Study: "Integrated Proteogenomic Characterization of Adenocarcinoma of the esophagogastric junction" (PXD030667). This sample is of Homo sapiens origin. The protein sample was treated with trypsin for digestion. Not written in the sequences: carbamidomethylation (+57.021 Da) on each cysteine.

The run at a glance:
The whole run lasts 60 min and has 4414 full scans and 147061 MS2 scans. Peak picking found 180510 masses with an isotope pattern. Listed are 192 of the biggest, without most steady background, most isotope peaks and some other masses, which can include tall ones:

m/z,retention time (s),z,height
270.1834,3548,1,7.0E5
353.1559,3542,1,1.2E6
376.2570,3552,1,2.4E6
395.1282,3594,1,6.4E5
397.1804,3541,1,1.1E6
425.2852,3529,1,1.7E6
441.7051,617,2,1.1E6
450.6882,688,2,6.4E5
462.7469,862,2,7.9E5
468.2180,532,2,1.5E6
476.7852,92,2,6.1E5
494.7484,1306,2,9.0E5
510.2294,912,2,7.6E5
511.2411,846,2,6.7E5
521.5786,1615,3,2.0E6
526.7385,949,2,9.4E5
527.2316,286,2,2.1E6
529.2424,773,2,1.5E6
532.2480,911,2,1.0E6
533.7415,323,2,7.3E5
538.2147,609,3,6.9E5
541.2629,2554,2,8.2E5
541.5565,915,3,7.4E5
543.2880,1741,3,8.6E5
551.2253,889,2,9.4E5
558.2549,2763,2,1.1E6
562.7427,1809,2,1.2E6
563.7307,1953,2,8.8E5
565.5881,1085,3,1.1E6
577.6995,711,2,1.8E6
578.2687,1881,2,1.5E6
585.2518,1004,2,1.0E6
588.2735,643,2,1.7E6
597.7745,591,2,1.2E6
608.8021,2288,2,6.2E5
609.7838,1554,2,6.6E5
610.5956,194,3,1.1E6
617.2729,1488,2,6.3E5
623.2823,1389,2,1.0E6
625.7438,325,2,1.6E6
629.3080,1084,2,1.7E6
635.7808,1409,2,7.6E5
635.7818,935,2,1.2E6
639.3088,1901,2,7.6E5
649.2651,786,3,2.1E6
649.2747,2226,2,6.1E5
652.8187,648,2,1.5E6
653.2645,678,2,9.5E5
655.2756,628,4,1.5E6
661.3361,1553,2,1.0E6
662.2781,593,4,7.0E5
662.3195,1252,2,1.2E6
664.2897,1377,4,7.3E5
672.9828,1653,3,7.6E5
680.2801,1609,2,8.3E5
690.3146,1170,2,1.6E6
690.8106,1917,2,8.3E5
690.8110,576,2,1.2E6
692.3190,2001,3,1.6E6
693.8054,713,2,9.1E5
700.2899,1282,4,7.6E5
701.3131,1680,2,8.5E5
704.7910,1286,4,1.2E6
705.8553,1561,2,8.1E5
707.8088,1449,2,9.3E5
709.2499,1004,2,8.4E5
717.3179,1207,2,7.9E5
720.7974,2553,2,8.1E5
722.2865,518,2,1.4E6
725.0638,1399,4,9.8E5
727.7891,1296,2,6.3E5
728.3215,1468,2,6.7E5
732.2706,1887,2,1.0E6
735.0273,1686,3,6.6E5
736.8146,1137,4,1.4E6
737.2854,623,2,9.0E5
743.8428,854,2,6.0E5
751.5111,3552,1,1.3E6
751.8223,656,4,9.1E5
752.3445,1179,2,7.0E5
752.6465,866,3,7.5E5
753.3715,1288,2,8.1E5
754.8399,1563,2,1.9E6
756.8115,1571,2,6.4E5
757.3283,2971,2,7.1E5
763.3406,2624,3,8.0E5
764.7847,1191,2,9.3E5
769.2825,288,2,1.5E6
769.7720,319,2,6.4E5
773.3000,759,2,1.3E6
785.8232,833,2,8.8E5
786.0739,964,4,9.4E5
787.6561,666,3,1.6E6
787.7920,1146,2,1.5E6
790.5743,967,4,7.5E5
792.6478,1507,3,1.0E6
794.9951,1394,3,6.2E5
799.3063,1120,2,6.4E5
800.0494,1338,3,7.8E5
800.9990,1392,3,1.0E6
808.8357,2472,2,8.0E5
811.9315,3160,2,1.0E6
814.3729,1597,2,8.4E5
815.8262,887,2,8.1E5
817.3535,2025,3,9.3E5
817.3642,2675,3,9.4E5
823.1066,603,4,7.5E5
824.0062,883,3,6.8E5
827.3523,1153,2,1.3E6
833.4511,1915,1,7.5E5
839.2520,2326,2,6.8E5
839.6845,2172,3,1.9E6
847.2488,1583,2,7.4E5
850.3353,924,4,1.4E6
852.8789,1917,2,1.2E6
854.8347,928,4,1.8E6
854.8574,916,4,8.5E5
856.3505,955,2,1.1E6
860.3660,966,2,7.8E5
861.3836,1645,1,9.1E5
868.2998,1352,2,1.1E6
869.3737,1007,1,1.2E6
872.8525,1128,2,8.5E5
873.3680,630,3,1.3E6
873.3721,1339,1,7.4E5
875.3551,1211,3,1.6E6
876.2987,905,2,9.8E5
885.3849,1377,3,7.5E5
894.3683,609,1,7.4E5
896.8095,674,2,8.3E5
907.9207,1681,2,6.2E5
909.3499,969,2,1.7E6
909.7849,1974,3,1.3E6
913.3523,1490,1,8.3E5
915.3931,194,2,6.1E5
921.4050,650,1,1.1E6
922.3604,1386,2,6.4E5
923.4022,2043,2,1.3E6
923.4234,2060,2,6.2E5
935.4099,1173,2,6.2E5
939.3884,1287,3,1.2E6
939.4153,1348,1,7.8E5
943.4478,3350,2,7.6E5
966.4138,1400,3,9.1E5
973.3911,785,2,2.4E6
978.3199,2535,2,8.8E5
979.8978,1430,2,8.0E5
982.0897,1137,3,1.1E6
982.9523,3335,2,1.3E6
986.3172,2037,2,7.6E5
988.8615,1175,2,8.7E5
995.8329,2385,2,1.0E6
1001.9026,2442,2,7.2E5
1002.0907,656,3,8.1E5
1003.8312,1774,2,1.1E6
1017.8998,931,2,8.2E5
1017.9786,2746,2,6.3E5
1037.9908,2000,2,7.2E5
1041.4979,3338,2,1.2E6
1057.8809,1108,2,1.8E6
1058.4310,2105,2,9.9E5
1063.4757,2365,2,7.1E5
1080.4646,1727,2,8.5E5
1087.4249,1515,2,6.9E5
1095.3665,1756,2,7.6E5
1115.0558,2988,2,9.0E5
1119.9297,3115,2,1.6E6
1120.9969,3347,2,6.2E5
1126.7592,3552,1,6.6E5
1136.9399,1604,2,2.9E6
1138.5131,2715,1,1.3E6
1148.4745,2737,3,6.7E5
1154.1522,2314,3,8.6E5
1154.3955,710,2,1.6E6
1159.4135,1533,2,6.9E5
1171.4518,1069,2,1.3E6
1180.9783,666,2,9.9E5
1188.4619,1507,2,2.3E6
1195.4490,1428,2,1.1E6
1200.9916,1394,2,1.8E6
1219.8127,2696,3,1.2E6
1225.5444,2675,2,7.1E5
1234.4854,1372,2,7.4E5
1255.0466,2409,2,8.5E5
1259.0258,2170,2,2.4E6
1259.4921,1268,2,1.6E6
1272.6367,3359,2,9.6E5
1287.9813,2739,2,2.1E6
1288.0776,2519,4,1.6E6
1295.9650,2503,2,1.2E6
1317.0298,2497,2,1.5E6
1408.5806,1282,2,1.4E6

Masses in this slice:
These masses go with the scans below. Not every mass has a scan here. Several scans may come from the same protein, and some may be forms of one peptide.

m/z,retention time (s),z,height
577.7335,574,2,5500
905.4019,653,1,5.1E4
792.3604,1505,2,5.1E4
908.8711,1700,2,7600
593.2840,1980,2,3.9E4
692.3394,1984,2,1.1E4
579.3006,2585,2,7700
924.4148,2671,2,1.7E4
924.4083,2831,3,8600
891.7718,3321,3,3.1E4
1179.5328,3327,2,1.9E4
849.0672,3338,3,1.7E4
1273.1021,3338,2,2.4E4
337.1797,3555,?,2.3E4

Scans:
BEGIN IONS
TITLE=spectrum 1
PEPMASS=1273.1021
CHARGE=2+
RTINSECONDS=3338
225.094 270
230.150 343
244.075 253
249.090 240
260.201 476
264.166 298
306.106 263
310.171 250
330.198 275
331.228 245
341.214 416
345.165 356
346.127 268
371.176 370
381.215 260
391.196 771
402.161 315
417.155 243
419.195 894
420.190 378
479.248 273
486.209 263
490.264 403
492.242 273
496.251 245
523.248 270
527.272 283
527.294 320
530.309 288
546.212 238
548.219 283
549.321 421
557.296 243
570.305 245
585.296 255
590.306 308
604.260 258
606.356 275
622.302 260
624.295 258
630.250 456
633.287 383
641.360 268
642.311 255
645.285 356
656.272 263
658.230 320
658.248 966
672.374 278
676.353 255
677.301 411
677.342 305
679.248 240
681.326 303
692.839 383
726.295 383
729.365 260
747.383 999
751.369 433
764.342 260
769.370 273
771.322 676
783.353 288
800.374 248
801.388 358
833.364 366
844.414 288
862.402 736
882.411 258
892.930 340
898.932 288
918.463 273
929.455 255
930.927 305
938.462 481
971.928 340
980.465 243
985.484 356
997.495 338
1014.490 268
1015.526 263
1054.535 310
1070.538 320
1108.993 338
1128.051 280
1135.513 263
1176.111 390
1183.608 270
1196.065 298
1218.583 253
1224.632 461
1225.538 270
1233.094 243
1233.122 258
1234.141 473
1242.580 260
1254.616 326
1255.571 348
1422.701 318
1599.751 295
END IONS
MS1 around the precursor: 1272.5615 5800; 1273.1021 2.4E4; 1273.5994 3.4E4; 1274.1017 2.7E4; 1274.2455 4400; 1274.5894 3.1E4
Top hit: M[+15.9949]TGLVDEAIDTKS[+79.9663]LLDASEEAIK
Confidence: 90%
Other possibilities: M[+15.9949]TGLVDEAIDT[+79.9663]KSLLDASEEAIK (confidence 5%)
Positional isomers that this scan does not fully resolve.
Source protein: Vinculin (VCL, P18206)
Marked peaks for the leading candidate: y7 = 747.383 | b4 = 419.195 | a4 = 391.196 | y8 = 862.402 | y2 = 260.201 | b6 = 633.287 | b8 = 833.364 | y11 = 1255.571 | y14 = 1599.751 | y8-H2O = 844.414 | b8-CH4SO = 769.370 | y18²⁺ = 1014.490 | b3 = 306.106 | y7-H2O = 729.365 | y6 = 676.353 | y14²⁺ = 800.374 | y3 = 331.228 | b2 = 249.090

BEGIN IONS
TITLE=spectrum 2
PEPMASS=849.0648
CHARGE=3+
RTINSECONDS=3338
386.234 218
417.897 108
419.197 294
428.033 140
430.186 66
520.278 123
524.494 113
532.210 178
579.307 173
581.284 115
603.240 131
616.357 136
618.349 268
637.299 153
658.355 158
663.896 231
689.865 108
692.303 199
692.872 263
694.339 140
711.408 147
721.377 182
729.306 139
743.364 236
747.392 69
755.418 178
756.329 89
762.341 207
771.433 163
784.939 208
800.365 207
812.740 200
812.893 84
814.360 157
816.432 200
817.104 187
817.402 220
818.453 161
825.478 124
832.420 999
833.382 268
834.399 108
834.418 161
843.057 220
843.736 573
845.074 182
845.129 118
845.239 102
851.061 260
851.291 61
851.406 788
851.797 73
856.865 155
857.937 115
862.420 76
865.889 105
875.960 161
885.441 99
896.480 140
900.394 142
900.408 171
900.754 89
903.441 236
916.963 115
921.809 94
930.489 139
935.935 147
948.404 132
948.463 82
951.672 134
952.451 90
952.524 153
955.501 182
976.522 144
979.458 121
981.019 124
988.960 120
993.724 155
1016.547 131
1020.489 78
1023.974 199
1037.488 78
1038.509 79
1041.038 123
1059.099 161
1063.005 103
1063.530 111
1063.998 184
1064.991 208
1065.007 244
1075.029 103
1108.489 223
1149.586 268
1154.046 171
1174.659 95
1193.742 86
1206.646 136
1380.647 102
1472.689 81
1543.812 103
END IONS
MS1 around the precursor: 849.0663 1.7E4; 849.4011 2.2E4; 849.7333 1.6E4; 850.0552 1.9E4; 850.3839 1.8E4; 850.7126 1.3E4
The same neutral mass as scan 1, at another charge and at about the same time. The peaks in common include scan 1's b4, b8, y7, y8 and y14²⁺.
Top hit: M[+15.9949]TGLVDEAIDTKS[+79.9663]LLDASEEAIK
Confidence: 80%
Other possibilities: M[+15.9949]TGLVDEAIDT[+79.9663]KSLLDASEEAIK (confidence 10%)
Positional isomers that this scan does not fully resolve.
Source protein: Vinculin (VCL, P18206)
Marked peaks for the leading candidate: b4 = 419.197 | b8 = 833.382 | prec-H2O³⁺ = 843.057 | b7 = 762.341 | y14²⁺ = 800.365 | y19²⁺ = 1063.998 | y11-H3PO4²⁺ = 579.307 | b12-NH3²⁺ = 637.299 | b13²⁺ = 729.306 | y17-NH3²⁺ = 948.463 | y8 = 862.420 | y7 = 747.392

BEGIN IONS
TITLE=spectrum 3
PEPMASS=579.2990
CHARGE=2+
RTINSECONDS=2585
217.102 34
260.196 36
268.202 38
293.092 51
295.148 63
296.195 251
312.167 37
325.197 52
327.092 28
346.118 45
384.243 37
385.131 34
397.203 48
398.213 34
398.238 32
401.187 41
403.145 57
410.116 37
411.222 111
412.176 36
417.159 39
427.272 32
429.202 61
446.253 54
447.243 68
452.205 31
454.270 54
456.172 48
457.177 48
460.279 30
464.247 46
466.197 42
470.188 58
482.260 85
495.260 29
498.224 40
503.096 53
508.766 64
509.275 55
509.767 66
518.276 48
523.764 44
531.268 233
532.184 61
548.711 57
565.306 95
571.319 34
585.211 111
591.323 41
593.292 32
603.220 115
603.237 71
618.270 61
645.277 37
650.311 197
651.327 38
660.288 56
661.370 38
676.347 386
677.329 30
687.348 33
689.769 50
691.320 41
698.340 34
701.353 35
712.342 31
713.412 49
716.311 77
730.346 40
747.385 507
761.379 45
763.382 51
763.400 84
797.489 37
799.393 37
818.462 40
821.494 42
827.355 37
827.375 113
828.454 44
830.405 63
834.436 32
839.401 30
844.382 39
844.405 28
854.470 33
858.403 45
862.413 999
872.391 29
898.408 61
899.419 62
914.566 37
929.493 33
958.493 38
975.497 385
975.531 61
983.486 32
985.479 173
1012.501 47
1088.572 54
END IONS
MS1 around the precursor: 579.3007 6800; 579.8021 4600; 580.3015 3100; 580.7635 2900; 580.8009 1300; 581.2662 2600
Against scan 1, this peptide measures about 1387.61 Da lighter. The peaks in common include that scan's y2, y6, y7 and y8.
Top hit: S[-18.0106]LLDASEEAIK
Confidence: 90%
Source protein: Vinculin (VCL, P18206)
Marked peaks: y8 = 862.413 | y7 = 747.385 | y6 = 676.347 | y9 = 975.497 | b3 = 296.195 | b8 = 827.375 | b4 = 411.222 | b5 = 482.260 | b9 13C = 899.419 | b9 = 898.408 | internal DASE = 403.145 | y10 = 1088.572 | b5-H2O = 464.247 | internal ASEE = 417.159 | a3 = 268.202 | y2 = 260.196 | b7 = 698.340 | y4 = 460.279 | y8-H2O = 844.405

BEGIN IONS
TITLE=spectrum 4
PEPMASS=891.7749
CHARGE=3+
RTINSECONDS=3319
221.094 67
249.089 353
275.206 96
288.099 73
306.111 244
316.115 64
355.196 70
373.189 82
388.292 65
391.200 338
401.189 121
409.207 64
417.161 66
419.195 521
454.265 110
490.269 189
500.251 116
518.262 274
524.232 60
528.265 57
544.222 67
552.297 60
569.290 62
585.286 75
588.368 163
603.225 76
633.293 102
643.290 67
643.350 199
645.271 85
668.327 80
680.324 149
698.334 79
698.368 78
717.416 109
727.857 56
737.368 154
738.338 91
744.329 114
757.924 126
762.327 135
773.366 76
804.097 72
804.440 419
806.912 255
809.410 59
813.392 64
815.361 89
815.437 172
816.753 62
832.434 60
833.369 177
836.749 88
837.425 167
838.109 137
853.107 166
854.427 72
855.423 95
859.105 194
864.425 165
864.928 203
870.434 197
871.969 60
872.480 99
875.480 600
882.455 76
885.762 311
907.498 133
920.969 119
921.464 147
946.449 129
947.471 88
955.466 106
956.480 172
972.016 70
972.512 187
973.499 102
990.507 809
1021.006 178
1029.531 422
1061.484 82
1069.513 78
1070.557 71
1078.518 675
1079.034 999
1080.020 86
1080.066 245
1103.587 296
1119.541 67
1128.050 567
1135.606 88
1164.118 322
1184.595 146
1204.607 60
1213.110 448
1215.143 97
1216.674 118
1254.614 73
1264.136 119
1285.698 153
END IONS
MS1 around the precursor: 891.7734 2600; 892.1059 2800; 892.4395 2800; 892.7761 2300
Against scan 1, the neutral mass is about 128.11 Da heavier. Recurring here: scan 1's b2, b3, b4, b6 and b8. Moved by the same mass, divided by the ion's charge: that scan's y7 to 875.480 (y8 here), y8 to 990.507 (y9 here), y14²⁺ to 864.425 (y15²⁺ here).
Top hit: M[+15.9949]TGLVDEAIDTKS[+79.9663]LLDASEEAIKK
Confidence: 95%
Source protein: Vinculin (VCL, P18206)
Marked peaks: y9 = 990.507 | y19²⁺ = 1078.518 | y8 = 875.480 | y20²⁺ = 1128.050 | b4 = 419.195 | y22²⁺ = 1213.110 | y19-H3PO4²⁺ = 1029.531 | y7 = 804.440 | b2 = 249.089 | a4 = 391.200 | y22-H3PO4²⁺ = 1164.118 | prec-H2O³⁺ = 885.762 | y10 = 1103.587 | b5 = 518.262 | y14²⁺ = 806.912 | b3 = 306.111 | y15²⁺ 13C = 864.928 | y12-H3PO4²⁺ = 643.350 | prec-CH4SO³⁺ = 870.434 | prec-H3PO4³⁺ = 859.105 | a5 = 490.269 | y9-H2O = 972.512 | y18²⁺ = 1021.006 | b8 = 833.369 | y15-H3PO4²⁺ = 815.437 | y17²⁺ = 956.480 | y15²⁺ = 864.425 | y5 = 588.368 | y12-H3PO4 = 1285.698 | b13-H3PO4²⁺ = 680.324 | y16²⁺ 13C = 921.464 | y21²⁺ = 1184.595 | b7 = 762.327 | y17-H3PO4²⁺ = 907.498 | b9 = 946.449 | y14-H3PO4²⁺ = 757.924 | b4-H2O = 401.189 | y16²⁺ = 920.969 | y11 = 1216.674 | b5-H2O = 500.251 | b7-H2O = 744.329 | b5-CH4SO = 454.265 | y6 = 717.416 | b6 = 633.293 | y2 = 275.206 | y15-H2O²⁺ = 855.423 | b8-H2O = 815.361 | y21-H3PO4²⁺ = 1135.606 | y17-H2O²⁺ = 947.471 | b10 = 1061.484 | b7-CH4SO = 698.334 | y19-H2O²⁺ = 1069.513 | b9-CH4SO = 882.455 | y23-H2O²⁺ = 1254.614 | b3-H2O = 288.099 | y18-H3PO4²⁺ = 972.016 | b4-CH4SO = 355.196 | y20-NH3²⁺ = 1119.541 | a2 = 221.094 | internal ASEE = 417.161 | y3 = 388.292 | internal DEA = 316.115 | b6-CH4SO = 569.290 | y22-NH3²⁺ = 1204.607 | y16-H3PO4²⁺ = 871.969 | y10²⁺ = 552.297

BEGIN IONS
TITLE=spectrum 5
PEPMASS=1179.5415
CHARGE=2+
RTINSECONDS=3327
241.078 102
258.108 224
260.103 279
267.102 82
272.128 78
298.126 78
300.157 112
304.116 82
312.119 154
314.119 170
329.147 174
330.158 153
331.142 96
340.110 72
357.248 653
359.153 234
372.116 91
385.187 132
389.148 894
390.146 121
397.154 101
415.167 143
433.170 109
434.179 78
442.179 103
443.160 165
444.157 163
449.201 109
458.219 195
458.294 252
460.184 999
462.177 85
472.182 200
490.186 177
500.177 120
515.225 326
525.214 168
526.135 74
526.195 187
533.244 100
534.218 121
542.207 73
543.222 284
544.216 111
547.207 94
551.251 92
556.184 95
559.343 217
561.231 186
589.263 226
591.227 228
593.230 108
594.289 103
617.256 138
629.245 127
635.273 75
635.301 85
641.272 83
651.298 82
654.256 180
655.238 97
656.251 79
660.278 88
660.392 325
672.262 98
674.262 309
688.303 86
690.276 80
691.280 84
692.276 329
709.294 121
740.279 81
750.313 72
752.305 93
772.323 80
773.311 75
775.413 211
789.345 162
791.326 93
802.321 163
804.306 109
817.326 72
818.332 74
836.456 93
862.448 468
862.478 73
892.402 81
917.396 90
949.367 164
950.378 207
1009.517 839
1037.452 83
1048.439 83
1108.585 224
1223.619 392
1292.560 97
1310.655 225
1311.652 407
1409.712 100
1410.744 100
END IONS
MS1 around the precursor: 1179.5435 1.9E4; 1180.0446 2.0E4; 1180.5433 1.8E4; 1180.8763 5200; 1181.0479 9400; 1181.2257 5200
Top hit: MQEAMTQEVSDVFSDTTTPIK
Confidence: 99%
Source protein: Vinculin (VCL, P18206)
Marked peaks: b4 = 460.184 | b3 = 389.148 | y9 = 1009.517 | y3 = 357.248 | y8 = 862.448 | y11 = 1223.619 | b6 = 692.276 | y6 = 660.392 | b6-H2O = 674.262 | b2 = 260.103 | y4 = 458.294 | internal TQE = 359.153 | b5 = 591.227 | y12 = 1310.655 | internal QE = 258.108 | y10 = 1108.585 | y5 = 559.343 | y7 = 775.413 | internal TQEV = 458.219 | internal QEA = 329.147 | b4-NH3 = 443.160 | b8 = 949.367 | b7-H2O = 802.321 | internal TTP = 300.157 | internal EAMT = 433.170 | internal SDVF = 449.201 | b4-H2O = 442.179 | y13 = 1409.712 | b3-NH3 = 372.116 | b9 = 1048.439

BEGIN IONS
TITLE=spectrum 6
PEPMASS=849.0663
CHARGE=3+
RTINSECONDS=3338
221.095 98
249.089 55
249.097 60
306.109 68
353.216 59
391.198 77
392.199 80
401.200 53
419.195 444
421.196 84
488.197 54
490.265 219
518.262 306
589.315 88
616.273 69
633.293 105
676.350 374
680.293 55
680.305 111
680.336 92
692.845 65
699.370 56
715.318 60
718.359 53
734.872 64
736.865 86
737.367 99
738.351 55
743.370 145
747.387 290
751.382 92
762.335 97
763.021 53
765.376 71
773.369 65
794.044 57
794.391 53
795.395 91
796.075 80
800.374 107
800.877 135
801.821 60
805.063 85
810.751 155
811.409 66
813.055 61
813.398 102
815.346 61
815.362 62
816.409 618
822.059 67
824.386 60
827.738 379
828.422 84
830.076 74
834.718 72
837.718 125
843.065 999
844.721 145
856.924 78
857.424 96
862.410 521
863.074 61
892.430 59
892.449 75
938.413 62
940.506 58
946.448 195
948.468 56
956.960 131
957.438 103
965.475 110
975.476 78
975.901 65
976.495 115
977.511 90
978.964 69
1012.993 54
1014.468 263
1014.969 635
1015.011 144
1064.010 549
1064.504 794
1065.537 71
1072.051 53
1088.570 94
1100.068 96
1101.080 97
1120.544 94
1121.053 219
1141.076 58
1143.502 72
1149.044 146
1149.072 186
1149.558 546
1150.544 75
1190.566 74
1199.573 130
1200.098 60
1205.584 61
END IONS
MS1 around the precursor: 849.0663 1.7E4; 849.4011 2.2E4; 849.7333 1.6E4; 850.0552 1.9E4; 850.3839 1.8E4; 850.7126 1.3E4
Same neutral mass as scan 1, in a different charge state and at about the same time. The peaks in common include that scan's b3, b4, b6, y6, y7, y8, y14²⁺ and y18²⁺.
Top hit: M[+15.9949]TGLVDEAIDTKS[+79.9663]LLDASEEAIK
Confidence: 75%
Other possibilities: M[+15.9949]TGLVDEAIDT[+79.9663]KSLLDASEEAIK (confidence 20%)
Positional isomers that this scan does not fully resolve.
Source protein: Vinculin (VCL, P18206)
Marked peaks for the leading candidate: prec-H2O³⁺ = 843.065 | y19²⁺ 13C = 1064.504 | prec-H3PO4³⁺ = 816.409 | y19²⁺ = 1064.010 | y8 = 862.410 | b4 = 419.195 | prec-CH4SO³⁺ = 827.738 | y6 = 676.350 | b5 = 518.262 | y7 = 747.387 | y18²⁺ = 1014.468 | y20²⁺ 13C = 1121.053 | a5 = 490.265 | b9 = 946.448 | y21²⁺ = 1149.072 | y19-H3PO4²⁺ = 1015.011 | y14²⁺ 13C = 800.877 | y17²⁺ = 956.960 | y22²⁺ = 1199.573 | y18-H3PO4²⁺ = 965.475 | y14²⁺ = 800.374 | b6 = 633.293 | b14-H3PO4²⁺ 13C = 737.367 | a2 = 221.095 | b7 = 762.335 | y21-H3PO4²⁺ = 1100.068 | y15²⁺ 13C = 857.424 | y10 = 1088.570 | y20²⁺ = 1120.544 | y14-H3PO4²⁺ = 751.382 | b13-H3PO4²⁺ = 680.336 | y5 = 589.315 | b14-H3PO4²⁺ = 736.865 | y15²⁺ = 856.924 | a4 = 391.198 | y16²⁺ = 892.449 | y22-H2O²⁺ = 1190.566 | b21²⁺ = 1143.502 | b3 = 306.109 | b8-H2O = 815.362 | b2 = 249.089 | internal AIDT = 401.200

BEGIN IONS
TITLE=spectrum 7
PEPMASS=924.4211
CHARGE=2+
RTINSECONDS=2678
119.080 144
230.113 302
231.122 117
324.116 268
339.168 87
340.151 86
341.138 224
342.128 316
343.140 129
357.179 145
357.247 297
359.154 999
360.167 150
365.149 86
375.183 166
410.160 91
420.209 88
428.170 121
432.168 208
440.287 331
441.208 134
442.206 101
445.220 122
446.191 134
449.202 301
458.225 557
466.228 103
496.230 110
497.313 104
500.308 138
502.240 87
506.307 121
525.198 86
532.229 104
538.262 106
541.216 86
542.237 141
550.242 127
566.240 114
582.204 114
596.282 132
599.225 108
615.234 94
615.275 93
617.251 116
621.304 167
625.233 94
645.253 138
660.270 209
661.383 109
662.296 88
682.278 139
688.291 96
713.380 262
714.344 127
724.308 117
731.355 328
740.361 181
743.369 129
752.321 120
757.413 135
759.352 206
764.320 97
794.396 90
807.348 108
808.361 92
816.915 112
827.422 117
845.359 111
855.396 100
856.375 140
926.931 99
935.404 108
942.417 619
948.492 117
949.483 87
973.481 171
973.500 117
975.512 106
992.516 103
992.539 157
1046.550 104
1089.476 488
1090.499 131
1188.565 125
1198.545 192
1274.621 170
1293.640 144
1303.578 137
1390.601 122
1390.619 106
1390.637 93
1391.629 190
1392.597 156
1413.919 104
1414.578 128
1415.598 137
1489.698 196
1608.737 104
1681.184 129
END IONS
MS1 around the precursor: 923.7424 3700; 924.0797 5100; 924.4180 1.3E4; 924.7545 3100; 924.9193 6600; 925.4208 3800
Top hit: TQEVSDVFSDTTT[+79.9663]PIK
Confidence: 99%
Source protein: Vinculin (VCL, P18206)
Marked peaks: b3 = 359.154 | y8 = 942.417 | b4 = 458.225 | y9 = 1089.476 | y4-H3PO4 = 440.287 | a7 = 731.355 | b3-NH3 = 342.128 | b2 = 230.113 | internal SDVF = 449.202 | y3 = 357.247 | b6 = 660.270 | b7 = 759.352 | y13 = 1489.698 | y6 = 740.361 | y5-H2O = 621.304 | internal QEV = 357.179 | y11 = 1303.578 | y7-H3PO4 = 757.413 | y10 = 1188.565 | y4 = 538.262 | y12 = 1390.619 | y7 = 855.396 | internal QEV-H2O = 339.168

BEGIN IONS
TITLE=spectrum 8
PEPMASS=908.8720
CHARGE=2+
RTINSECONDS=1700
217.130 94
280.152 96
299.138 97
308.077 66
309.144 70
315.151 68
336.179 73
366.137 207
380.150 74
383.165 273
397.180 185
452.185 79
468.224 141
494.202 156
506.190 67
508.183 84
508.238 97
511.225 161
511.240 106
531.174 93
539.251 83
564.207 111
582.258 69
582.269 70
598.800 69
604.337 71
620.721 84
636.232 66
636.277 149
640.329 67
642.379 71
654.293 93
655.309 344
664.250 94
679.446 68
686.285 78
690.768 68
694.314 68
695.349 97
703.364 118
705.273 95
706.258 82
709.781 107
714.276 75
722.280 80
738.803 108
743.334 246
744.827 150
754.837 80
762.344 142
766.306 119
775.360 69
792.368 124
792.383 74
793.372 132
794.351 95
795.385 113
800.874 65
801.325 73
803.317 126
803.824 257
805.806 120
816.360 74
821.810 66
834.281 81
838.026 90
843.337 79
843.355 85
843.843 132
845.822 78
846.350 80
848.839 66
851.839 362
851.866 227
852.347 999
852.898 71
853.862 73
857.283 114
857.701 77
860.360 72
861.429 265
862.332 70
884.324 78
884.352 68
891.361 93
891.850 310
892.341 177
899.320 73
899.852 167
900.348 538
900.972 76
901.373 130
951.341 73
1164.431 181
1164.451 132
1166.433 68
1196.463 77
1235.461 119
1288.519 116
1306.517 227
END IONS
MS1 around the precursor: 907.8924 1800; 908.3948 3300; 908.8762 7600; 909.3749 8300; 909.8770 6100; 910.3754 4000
Top hit: NPGNQAAY[+79.9663]EHFETMK
Confidence: 99%
Source protein: Vinculin (VCL, P18206)
Marked peaks: prec-NH3²⁺ = 900.348 | y14²⁺ = 851.839 | y5 = 655.309 | b4 = 383.165 | y10 = 1306.517 | b4-NH3 = 366.137 | internal PGNQ = 397.180 | prec-H2O²⁺ = 899.852 | b5 = 511.225 | b5-NH3 = 494.202 | b7-NH3 = 636.277 | y8 = 1164.451 | y14-NH3²⁺ 13C = 843.843 | y13²⁺ = 803.317 | y6 = 792.368 | y9 = 1235.461 | y12-NH3²⁺ = 766.306 | y10-H2O = 1288.519 | y4 = 508.238 | internal PGNQAA = 539.251 | y14-NH3²⁺ = 843.337 | b6 = 582.258

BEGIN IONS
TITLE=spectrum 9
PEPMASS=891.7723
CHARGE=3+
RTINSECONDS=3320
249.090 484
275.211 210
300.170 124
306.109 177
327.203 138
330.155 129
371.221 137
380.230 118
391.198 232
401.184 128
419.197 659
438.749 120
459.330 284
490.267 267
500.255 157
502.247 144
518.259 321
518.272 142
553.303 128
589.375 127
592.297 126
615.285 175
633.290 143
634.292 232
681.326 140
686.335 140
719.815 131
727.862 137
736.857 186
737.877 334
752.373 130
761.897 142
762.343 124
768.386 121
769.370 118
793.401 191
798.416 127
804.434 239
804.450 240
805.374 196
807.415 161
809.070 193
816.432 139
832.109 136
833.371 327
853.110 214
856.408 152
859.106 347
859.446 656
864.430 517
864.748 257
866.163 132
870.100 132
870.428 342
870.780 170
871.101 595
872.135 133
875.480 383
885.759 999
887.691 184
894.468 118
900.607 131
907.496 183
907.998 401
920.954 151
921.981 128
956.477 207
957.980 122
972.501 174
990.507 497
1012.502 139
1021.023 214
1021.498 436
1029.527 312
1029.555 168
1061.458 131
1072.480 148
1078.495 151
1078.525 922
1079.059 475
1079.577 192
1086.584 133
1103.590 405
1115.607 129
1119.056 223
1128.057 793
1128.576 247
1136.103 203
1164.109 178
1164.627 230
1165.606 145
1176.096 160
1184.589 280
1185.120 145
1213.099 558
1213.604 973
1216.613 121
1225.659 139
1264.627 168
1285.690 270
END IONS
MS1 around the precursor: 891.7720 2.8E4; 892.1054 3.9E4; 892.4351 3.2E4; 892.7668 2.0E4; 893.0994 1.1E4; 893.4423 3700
The same precursor as scan 4 and at about the same time. The peaks in common include scan 4's y15²⁺, y16²⁺, y17²⁺, y18²⁺, y19²⁺, y20²⁺, y21²⁺ and y22²⁺.
Top hit: M[+15.9949]TGLVDEAIDTKS[+79.9663]LLDASEEAIKK
Confidence: 75%
Other possibilities: M[+15.9949]TGLVDEAIDT[+79.9663]KSLLDASEEAIKK (confidence 25%)
Positional isomers that this scan does not fully resolve.
Source protein: Vinculin (VCL, P18206)
Marked peaks for the leading candidate: prec-H2O³⁺ = 885.759 | y22²⁺ 13C = 1213.604 | y19²⁺ = 1078.525 | y20²⁺ = 1128.057 | b4 = 419.197 | prec-H3PO4³⁺ 13C = 859.446 | y22²⁺ = 1213.099 | y15²⁺ = 864.430 | y9 = 990.507 | b2 = 249.090 | y20-H3PO4²⁺ = 1079.059 | y10 = 1103.590 | y8 = 875.480 | prec-H3PO4³⁺ = 859.106 | b8 = 833.371 | b5 = 518.259 | y19-H3PO4²⁺ = 1029.527 | y4 = 459.330 | y21²⁺ = 1184.589 | y12-H3PO4 = 1285.690 | a5 = 490.267 | y7 = 804.450 | a4 = 391.198 | y20-H2O²⁺ = 1119.056 | y18²⁺ = 1021.023 | y2 = 275.211 | y17²⁺ = 956.477 | a8 = 805.374 | y22³⁺ = 809.070 | b15-H3PO4²⁺ = 793.401 | b14-H3PO4²⁺ = 736.857 | y17-H3PO4²⁺ = 907.496 | y22-H3PO4²⁺ = 1164.109 | b3 = 306.109 | b6-H2O = 615.285 | y9-H2O = 972.501 | y21-NH3²⁺ = 1176.096 | b5-H2O = 500.255 | y16²⁺ = 920.954 | b6 = 633.290 | y18-NH3²⁺ = 1012.502 | y10-NH3 = 1086.584 | b4-H2O = 401.184 | b7 = 762.343 | b8-CH4SO = 769.370

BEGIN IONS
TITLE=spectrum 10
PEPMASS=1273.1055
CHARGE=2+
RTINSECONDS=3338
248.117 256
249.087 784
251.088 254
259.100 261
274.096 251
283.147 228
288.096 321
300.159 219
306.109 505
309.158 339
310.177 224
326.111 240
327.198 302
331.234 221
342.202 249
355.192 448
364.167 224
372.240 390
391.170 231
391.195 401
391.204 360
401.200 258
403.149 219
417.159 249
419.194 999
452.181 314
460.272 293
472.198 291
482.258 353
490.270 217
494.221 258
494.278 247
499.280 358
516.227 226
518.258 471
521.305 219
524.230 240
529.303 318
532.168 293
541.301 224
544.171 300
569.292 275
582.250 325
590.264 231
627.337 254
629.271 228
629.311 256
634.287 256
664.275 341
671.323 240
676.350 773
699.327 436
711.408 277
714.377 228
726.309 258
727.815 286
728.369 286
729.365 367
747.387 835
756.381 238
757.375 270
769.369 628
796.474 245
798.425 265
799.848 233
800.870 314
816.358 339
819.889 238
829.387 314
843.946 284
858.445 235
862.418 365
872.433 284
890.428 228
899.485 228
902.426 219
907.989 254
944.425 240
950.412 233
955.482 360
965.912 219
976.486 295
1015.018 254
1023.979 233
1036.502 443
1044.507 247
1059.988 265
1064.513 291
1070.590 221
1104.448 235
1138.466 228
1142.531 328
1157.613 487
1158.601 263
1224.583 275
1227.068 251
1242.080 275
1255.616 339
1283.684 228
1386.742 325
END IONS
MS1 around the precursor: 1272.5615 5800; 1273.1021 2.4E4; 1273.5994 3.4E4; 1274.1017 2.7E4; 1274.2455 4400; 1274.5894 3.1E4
The same precursor as scan 1 and at about the same time. The peaks in common include that scan's b2, b3, b4, y3, y6, y7 and y8.
Top hit: M[+15.9949]TGLVDEAIDTKS[+79.9663]LLDASEEAIK
Confidence: 95%
Source protein: Vinculin (VCL, P18206)
Marked peaks: b4 = 419.194 | y7 = 747.387 | b2 = 249.087 | y6 = 676.350 | b8-CH4SO = 769.369 | b3 = 306.109 | y11-H3PO4 = 1157.613 | b5 = 518.258 | y7-H2O = 729.365 | y8 = 862.418 | y13-H3PO4 = 1386.742 | b3-H2O = 288.096 | y4 = 460.272 | b6-CH4SO = 569.292 | internal AIDT = 401.200 | y17-H3PO4²⁺ = 907.989 | y19-H3PO4²⁺ = 1015.018 | internal LLD = 342.202 | internal ASEE = 417.159 | y3 = 331.234 | y10-H2O = 1070.590 | a5 = 490.270

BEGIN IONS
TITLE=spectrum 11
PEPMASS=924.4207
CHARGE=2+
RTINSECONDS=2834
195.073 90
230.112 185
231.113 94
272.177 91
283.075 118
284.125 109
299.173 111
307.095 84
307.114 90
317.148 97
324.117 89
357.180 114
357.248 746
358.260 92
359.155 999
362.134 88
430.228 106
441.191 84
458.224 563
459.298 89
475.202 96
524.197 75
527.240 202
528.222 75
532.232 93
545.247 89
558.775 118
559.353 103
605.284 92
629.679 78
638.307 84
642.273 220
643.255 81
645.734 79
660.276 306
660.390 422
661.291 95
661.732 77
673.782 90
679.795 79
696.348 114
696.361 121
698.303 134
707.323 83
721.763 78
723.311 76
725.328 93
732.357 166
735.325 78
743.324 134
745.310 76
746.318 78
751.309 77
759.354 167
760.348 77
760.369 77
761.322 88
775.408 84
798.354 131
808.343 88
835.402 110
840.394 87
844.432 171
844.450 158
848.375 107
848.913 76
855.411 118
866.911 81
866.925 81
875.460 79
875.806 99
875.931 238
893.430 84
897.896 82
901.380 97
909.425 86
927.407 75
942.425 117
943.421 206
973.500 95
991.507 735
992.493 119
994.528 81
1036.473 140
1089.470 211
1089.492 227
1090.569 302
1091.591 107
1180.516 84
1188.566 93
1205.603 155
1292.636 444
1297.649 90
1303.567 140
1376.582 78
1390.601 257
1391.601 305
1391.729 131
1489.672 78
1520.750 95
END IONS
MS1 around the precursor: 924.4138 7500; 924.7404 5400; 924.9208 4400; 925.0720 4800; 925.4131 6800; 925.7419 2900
The same precursor as scan 7, but 3 min later. A modification may sit on another residue here, which would move the fragments between the two sites. Recurring here: that scan's b7, y3, y8, y9, y10, y11, y12 and y13.
Top hit: TQEVSDVFS[+79.9663]DTTTPIK
Confidence: 95%
Source protein: Vinculin (VCL, P18206)
Marked peaks: b3 = 359.155 | y3 = 357.248 | y9-H3PO4 = 991.507 | b4 = 458.224 | y12-H3PO4 = 1292.636 | y6 = 660.390 | b6 = 660.276 | y12 13C = 1391.601 | y10-H3PO4 = 1090.569 | y12 = 1390.601 | y9 = 1089.492 | b6-H2O = 642.273 | b5-H2O = 527.240 | b2 = 230.112 | b7 = 759.354 | y8-H3PO4 = 844.450 | y11-H3PO4 = 1205.603 | y11 = 1303.567 | y13-H3PO4 = 1391.729 | y13-H3PO4²⁺ = 696.361 | y8 = 942.425 | a4 = 430.228 | y5 = 559.353 | y14-H3PO4 = 1520.750 | y10 = 1188.566 | b5 = 545.247 | y7 = 775.408 | b4-NH3 = 441.191 | b6-NH3 = 643.255 | y13 = 1489.672 | b5-NH3 = 528.222

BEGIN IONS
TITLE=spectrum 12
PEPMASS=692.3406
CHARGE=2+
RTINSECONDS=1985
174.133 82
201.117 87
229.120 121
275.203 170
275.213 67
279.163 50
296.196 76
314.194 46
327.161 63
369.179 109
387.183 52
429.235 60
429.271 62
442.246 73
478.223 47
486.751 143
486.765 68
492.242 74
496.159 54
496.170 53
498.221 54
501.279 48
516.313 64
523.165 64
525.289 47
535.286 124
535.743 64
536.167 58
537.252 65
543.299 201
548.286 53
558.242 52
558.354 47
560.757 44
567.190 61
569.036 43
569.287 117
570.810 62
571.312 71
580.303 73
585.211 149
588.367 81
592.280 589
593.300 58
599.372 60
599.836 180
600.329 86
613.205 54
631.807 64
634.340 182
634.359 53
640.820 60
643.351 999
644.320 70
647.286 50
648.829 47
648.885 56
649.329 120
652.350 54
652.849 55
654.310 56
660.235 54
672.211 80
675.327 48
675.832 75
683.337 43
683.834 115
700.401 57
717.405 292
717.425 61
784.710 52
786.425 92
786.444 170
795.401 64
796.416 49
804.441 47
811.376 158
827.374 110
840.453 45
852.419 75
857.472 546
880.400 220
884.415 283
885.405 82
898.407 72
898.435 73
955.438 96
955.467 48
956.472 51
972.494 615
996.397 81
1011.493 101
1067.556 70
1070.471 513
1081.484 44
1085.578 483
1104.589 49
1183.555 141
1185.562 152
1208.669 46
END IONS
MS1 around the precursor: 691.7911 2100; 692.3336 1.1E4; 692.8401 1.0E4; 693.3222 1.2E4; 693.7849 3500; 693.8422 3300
Against scan 4, the neutral mass is about 1289.64 Da lighter. Recurring here: scan 4's y2, y5 and y6.
Top hit: SLLDAS[+79.9663]EEAIKK
Confidence: 99%
Source protein: Vinculin (VCL, P18206)
Marked peaks: prec-H3PO4²⁺ = 643.351 | y9-H3PO4 = 972.494 | y10²⁺ = 592.280 | y8-H3PO4 = 857.472 | y9 = 1070.471 | y10-H3PO4 = 1085.578 | y6 = 717.405 | y7 = 884.415 | y10-H3PO4²⁺ = 543.299 | y11-H3PO4²⁺ = 599.836 | y7-H3PO4 = 786.444 | y2 = 275.203 | y9-H3PO4²⁺ = 486.751 | y10 = 1183.555 | b6-H3PO4 = 569.287 | prec-NH3²⁺ = 683.834 | b8-H3PO4 = 827.374 | b10-H3PO4 = 1011.493 | y8 = 955.438 | b9 = 996.397 | y5 = 588.367 | b3-H2O = 296.196 | b9-H3PO4 = 898.407 | y9²⁺ = 535.743 | b4 = 429.235 | y6-NH3 = 700.401 | y11²⁺ = 648.829 | y8²⁺ = 478.223 | prec-H2O²⁺ = 683.337

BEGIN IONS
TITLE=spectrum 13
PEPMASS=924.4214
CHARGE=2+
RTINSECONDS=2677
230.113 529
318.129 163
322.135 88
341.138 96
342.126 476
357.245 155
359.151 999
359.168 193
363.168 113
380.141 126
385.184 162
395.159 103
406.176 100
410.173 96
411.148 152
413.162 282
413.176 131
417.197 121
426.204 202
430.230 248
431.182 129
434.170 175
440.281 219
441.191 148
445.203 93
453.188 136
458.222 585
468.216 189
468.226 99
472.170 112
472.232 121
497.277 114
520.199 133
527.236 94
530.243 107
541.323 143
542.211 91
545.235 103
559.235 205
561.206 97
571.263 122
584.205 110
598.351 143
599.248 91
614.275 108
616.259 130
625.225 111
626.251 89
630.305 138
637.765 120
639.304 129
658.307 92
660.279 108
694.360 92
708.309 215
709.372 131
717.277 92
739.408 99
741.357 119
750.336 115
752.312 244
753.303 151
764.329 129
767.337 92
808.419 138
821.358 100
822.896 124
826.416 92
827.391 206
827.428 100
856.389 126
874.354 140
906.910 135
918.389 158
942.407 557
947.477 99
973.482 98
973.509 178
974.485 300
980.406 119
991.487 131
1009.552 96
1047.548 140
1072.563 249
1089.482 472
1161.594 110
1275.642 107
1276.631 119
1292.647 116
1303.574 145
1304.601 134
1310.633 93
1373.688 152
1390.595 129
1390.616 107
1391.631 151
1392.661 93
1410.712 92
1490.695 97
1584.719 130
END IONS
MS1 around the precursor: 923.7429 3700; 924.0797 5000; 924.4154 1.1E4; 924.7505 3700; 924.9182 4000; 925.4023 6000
Same precursor as scan 7 and at about the same time. Shared peaks include that scan's b3, b4, b6, y3, y8, y9, y11 and y12.
Top hit: TQEVSDVFSDTTT[+79.9663]PIK
Confidence: 90%
Other possibilities: TQEVSDVFSDTT[+79.9663]TPIK (confidence 5%)
Positional isomers that this scan does not fully resolve.
Source protein: Vinculin (VCL, P18206)
Marked peaks for the leading candidate: b3 = 359.151 | b4 = 458.222 | y8 = 942.407 | b2 = 230.113 | b3-NH3 = 342.126 | y9 = 1089.482 | a4 = 430.230 | y4-H3PO4 = 440.281 | internal DTT = 318.129 | y3 = 357.245 | y12 13C = 1391.631 | b4-NH3 = 441.191 | y11 = 1303.574 | y5-H3PO4 = 541.323 | y9-H3PO4 = 991.487 | y5 = 639.304 | y12-H3PO4 = 1292.647 | b6 = 660.279 | y12 = 1390.616 | y9²⁺ = 545.235 | b3-H2O = 341.138 | b5-H2O = 527.236

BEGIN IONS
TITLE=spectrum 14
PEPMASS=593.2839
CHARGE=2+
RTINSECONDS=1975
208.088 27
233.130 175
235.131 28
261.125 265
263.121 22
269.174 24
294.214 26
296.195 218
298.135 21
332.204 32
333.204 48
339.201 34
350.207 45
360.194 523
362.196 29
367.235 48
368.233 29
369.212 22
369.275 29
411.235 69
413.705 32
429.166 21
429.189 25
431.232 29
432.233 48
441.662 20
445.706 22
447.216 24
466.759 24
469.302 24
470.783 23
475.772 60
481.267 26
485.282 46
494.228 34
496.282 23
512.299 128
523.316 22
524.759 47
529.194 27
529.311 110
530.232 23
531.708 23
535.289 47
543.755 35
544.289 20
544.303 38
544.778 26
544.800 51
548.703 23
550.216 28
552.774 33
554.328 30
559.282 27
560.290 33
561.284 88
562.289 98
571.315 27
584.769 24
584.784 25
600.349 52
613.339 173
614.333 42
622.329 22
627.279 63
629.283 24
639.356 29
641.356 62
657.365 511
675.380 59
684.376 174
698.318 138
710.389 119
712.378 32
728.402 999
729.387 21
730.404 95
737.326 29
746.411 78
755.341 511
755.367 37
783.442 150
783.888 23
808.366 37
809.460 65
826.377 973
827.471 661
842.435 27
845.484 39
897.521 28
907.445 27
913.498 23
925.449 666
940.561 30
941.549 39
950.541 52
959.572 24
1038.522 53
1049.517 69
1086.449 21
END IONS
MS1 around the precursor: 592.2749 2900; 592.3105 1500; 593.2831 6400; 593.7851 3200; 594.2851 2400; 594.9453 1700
Top hit: M[+15.9949]LVAGATS[+79.9663]IAR
Confidence: 75%
Other possibilities: M[+15.9949]LVAGAT[+79.9663]SIAR (confidence 25%)
Positional isomers that this scan does not fully resolve.
Source protein: Vinculin (VCL, P18206)
Marked peaks for the leading candidate: y8-H3PO4 = 728.402 | y8 = 826.377 | y9 = 925.449 | y9-H3PO4 = 827.471 | b3 = 360.194 | y7 = 755.341 | y7-H3PO4 = 657.365 | b2 = 261.125 | b3-CH4SO = 296.195 | a2 = 233.130 | y6 = 698.318 | y5-H3PO4 = 529.311 | prec-CH4SO²⁺ = 561.284 | y5 = 627.279 | y10 = 1038.522 | y6-H3PO4 = 600.349 | prec-H3PO4²⁺ = 544.303 | y8-H2O = 808.366 | a3 = 332.204 | y10-H3PO4 = 940.561 | y7-H2O = 737.326 | b4 = 431.232 | y9-H2O = 907.445 | b9-H3PO4 = 842.435 | b6 = 559.282 | prec-NH3²⁺ = 584.769 | y10-H3PO4²⁺ = 470.783

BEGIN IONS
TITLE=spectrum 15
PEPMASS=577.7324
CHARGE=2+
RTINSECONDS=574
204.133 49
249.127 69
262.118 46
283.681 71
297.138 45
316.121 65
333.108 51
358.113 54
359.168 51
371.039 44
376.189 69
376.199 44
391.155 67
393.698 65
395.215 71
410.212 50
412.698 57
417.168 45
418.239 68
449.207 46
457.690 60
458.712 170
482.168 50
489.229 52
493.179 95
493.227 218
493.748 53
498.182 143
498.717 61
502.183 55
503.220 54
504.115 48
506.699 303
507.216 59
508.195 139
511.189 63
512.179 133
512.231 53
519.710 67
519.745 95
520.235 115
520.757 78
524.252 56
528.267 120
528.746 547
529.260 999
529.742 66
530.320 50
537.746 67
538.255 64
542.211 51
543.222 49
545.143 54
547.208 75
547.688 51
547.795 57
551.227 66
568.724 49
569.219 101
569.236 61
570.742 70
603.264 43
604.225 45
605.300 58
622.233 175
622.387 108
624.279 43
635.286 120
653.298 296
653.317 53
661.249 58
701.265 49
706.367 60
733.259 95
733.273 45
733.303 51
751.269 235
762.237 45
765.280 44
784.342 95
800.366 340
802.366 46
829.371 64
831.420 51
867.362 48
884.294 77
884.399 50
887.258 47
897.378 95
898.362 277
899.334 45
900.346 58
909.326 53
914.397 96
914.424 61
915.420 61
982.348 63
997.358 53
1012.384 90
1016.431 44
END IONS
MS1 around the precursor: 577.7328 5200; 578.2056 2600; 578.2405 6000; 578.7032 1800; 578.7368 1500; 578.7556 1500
Top hit: AANFENHS[+79.9663]GK
Confidence: 99%
Source protein: Vinculin (VCL, P18206)
Marked peaks: prec-H3PO4²⁺ = 528.746 | y7-H3PO4 = 800.366 | y8²⁺ = 506.699 | y6-H3PO4 = 653.298 | y7 = 898.362 | y6 = 751.269 | y9-H3PO4²⁺ = 493.227 | y5 = 622.233 | y8-NH3²⁺ = 498.182 | y4 = 508.195 | prec-NH3²⁺ = 569.219 | b7 = 784.342 | y8 = 1012.384 | y8-H3PO4 = 914.424 | y8-H3PO4 13C = 915.420 | y5-H3PO4 = 524.252 | y9²⁺ = 542.211 | y4-H3PO4 = 410.212 | y2 = 204.133 | prec-H2O²⁺ = 568.724 | y5-H2O = 604.225 | y6-H2O = 733.273

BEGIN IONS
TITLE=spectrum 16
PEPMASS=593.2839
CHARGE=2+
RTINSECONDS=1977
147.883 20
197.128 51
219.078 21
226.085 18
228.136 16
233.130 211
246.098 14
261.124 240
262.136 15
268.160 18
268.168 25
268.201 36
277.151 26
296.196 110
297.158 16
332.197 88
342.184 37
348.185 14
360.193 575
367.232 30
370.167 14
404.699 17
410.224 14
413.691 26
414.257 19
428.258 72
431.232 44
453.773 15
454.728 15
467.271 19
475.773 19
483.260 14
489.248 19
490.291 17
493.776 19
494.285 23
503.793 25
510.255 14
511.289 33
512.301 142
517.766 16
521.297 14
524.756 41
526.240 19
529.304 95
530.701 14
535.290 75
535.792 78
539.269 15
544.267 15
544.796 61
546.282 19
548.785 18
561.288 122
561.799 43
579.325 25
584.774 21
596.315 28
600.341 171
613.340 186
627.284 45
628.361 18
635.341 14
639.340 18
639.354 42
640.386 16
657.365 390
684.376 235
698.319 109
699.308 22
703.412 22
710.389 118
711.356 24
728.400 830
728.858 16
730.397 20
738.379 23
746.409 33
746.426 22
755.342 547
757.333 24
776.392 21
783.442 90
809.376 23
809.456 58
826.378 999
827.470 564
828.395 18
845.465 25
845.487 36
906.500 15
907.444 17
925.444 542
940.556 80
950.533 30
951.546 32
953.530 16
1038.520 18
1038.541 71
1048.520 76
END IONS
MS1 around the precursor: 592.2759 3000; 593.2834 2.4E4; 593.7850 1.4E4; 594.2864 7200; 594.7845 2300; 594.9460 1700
Top hit: M[+15.9949]LVAGATS[+79.9663]IAR
Confidence: 98%
Source protein: Vinculin (VCL, P18206)
Marked peaks: y8 = 826.378 | y8-H3PO4 = 728.400 | b3 = 360.193 | y9-H3PO4 = 827.470 | y7 = 755.342 | y9 = 925.444 | y7-H3PO4 = 657.365 | b2 = 261.124 | a2 = 233.130 | y6-H3PO4 = 600.341 | prec-CH4SO²⁺ = 561.288 | b3-CH4SO = 296.196 | y6 = 698.319 | y5-H3PO4 = 529.304 | a3 = 332.197 | y10-H3PO4 = 940.556 | y4-H3PO4 = 428.258 | y10 = 1038.541 | b2-CH4SO = 197.128 | y5 = 627.284 | b4 = 431.232 | b3-H2O = 342.184 | b4-CH4SO = 367.232 | y8²⁺ = 413.691 | prec-NH3²⁺ = 584.774 | y4 = 526.240 | y9-H2O = 907.444

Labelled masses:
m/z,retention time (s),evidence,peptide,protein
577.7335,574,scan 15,AANFENHS[+79.9663]GK,VCL
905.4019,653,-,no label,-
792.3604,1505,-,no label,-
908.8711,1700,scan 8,NPGNQAAY[+79.9663]EHFETMK,VCL
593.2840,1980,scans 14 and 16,M[+15.9949]LVAGATS[+79.9663]IAR,VCL
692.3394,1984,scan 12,SLLDAS[+79.9663]EEAIKK,VCL
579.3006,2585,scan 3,S[-18.0106]LLDASEEAIK,VCL
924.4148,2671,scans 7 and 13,TQEVSDVFSDTTT[+79.9663]PIK,VCL
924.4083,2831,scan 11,TQEVSDVFS[+79.9663]DTTTPIK,VCL
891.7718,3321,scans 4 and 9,M[+15.9949]TGLVDEAIDTKS[+79.9663]LLDASEEAIKK,VCL
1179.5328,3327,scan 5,MQEAMTQEVSDVFSDTTTPIK,VCL
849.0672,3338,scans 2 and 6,M[+15.9949]TGLVDEAIDTKS[+79.9663]LLDASEEAIK (site uncertain),VCL
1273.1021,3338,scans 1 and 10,M[+15.9949]TGLVDEAIDTKS[+79.9663]LLDASEEAIK,VCL
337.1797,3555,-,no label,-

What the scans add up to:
- Scans 1, 2, 3, 4, 5, 6, 7, 8, 9, 10, 11, 12, 13, 14, 15 and 16: 9 peptides of Vinculin (VCL, P18206). These scans cover residues 587-607, 630-639, 685-699, 709-732 and 748-758 of its 1134 residues.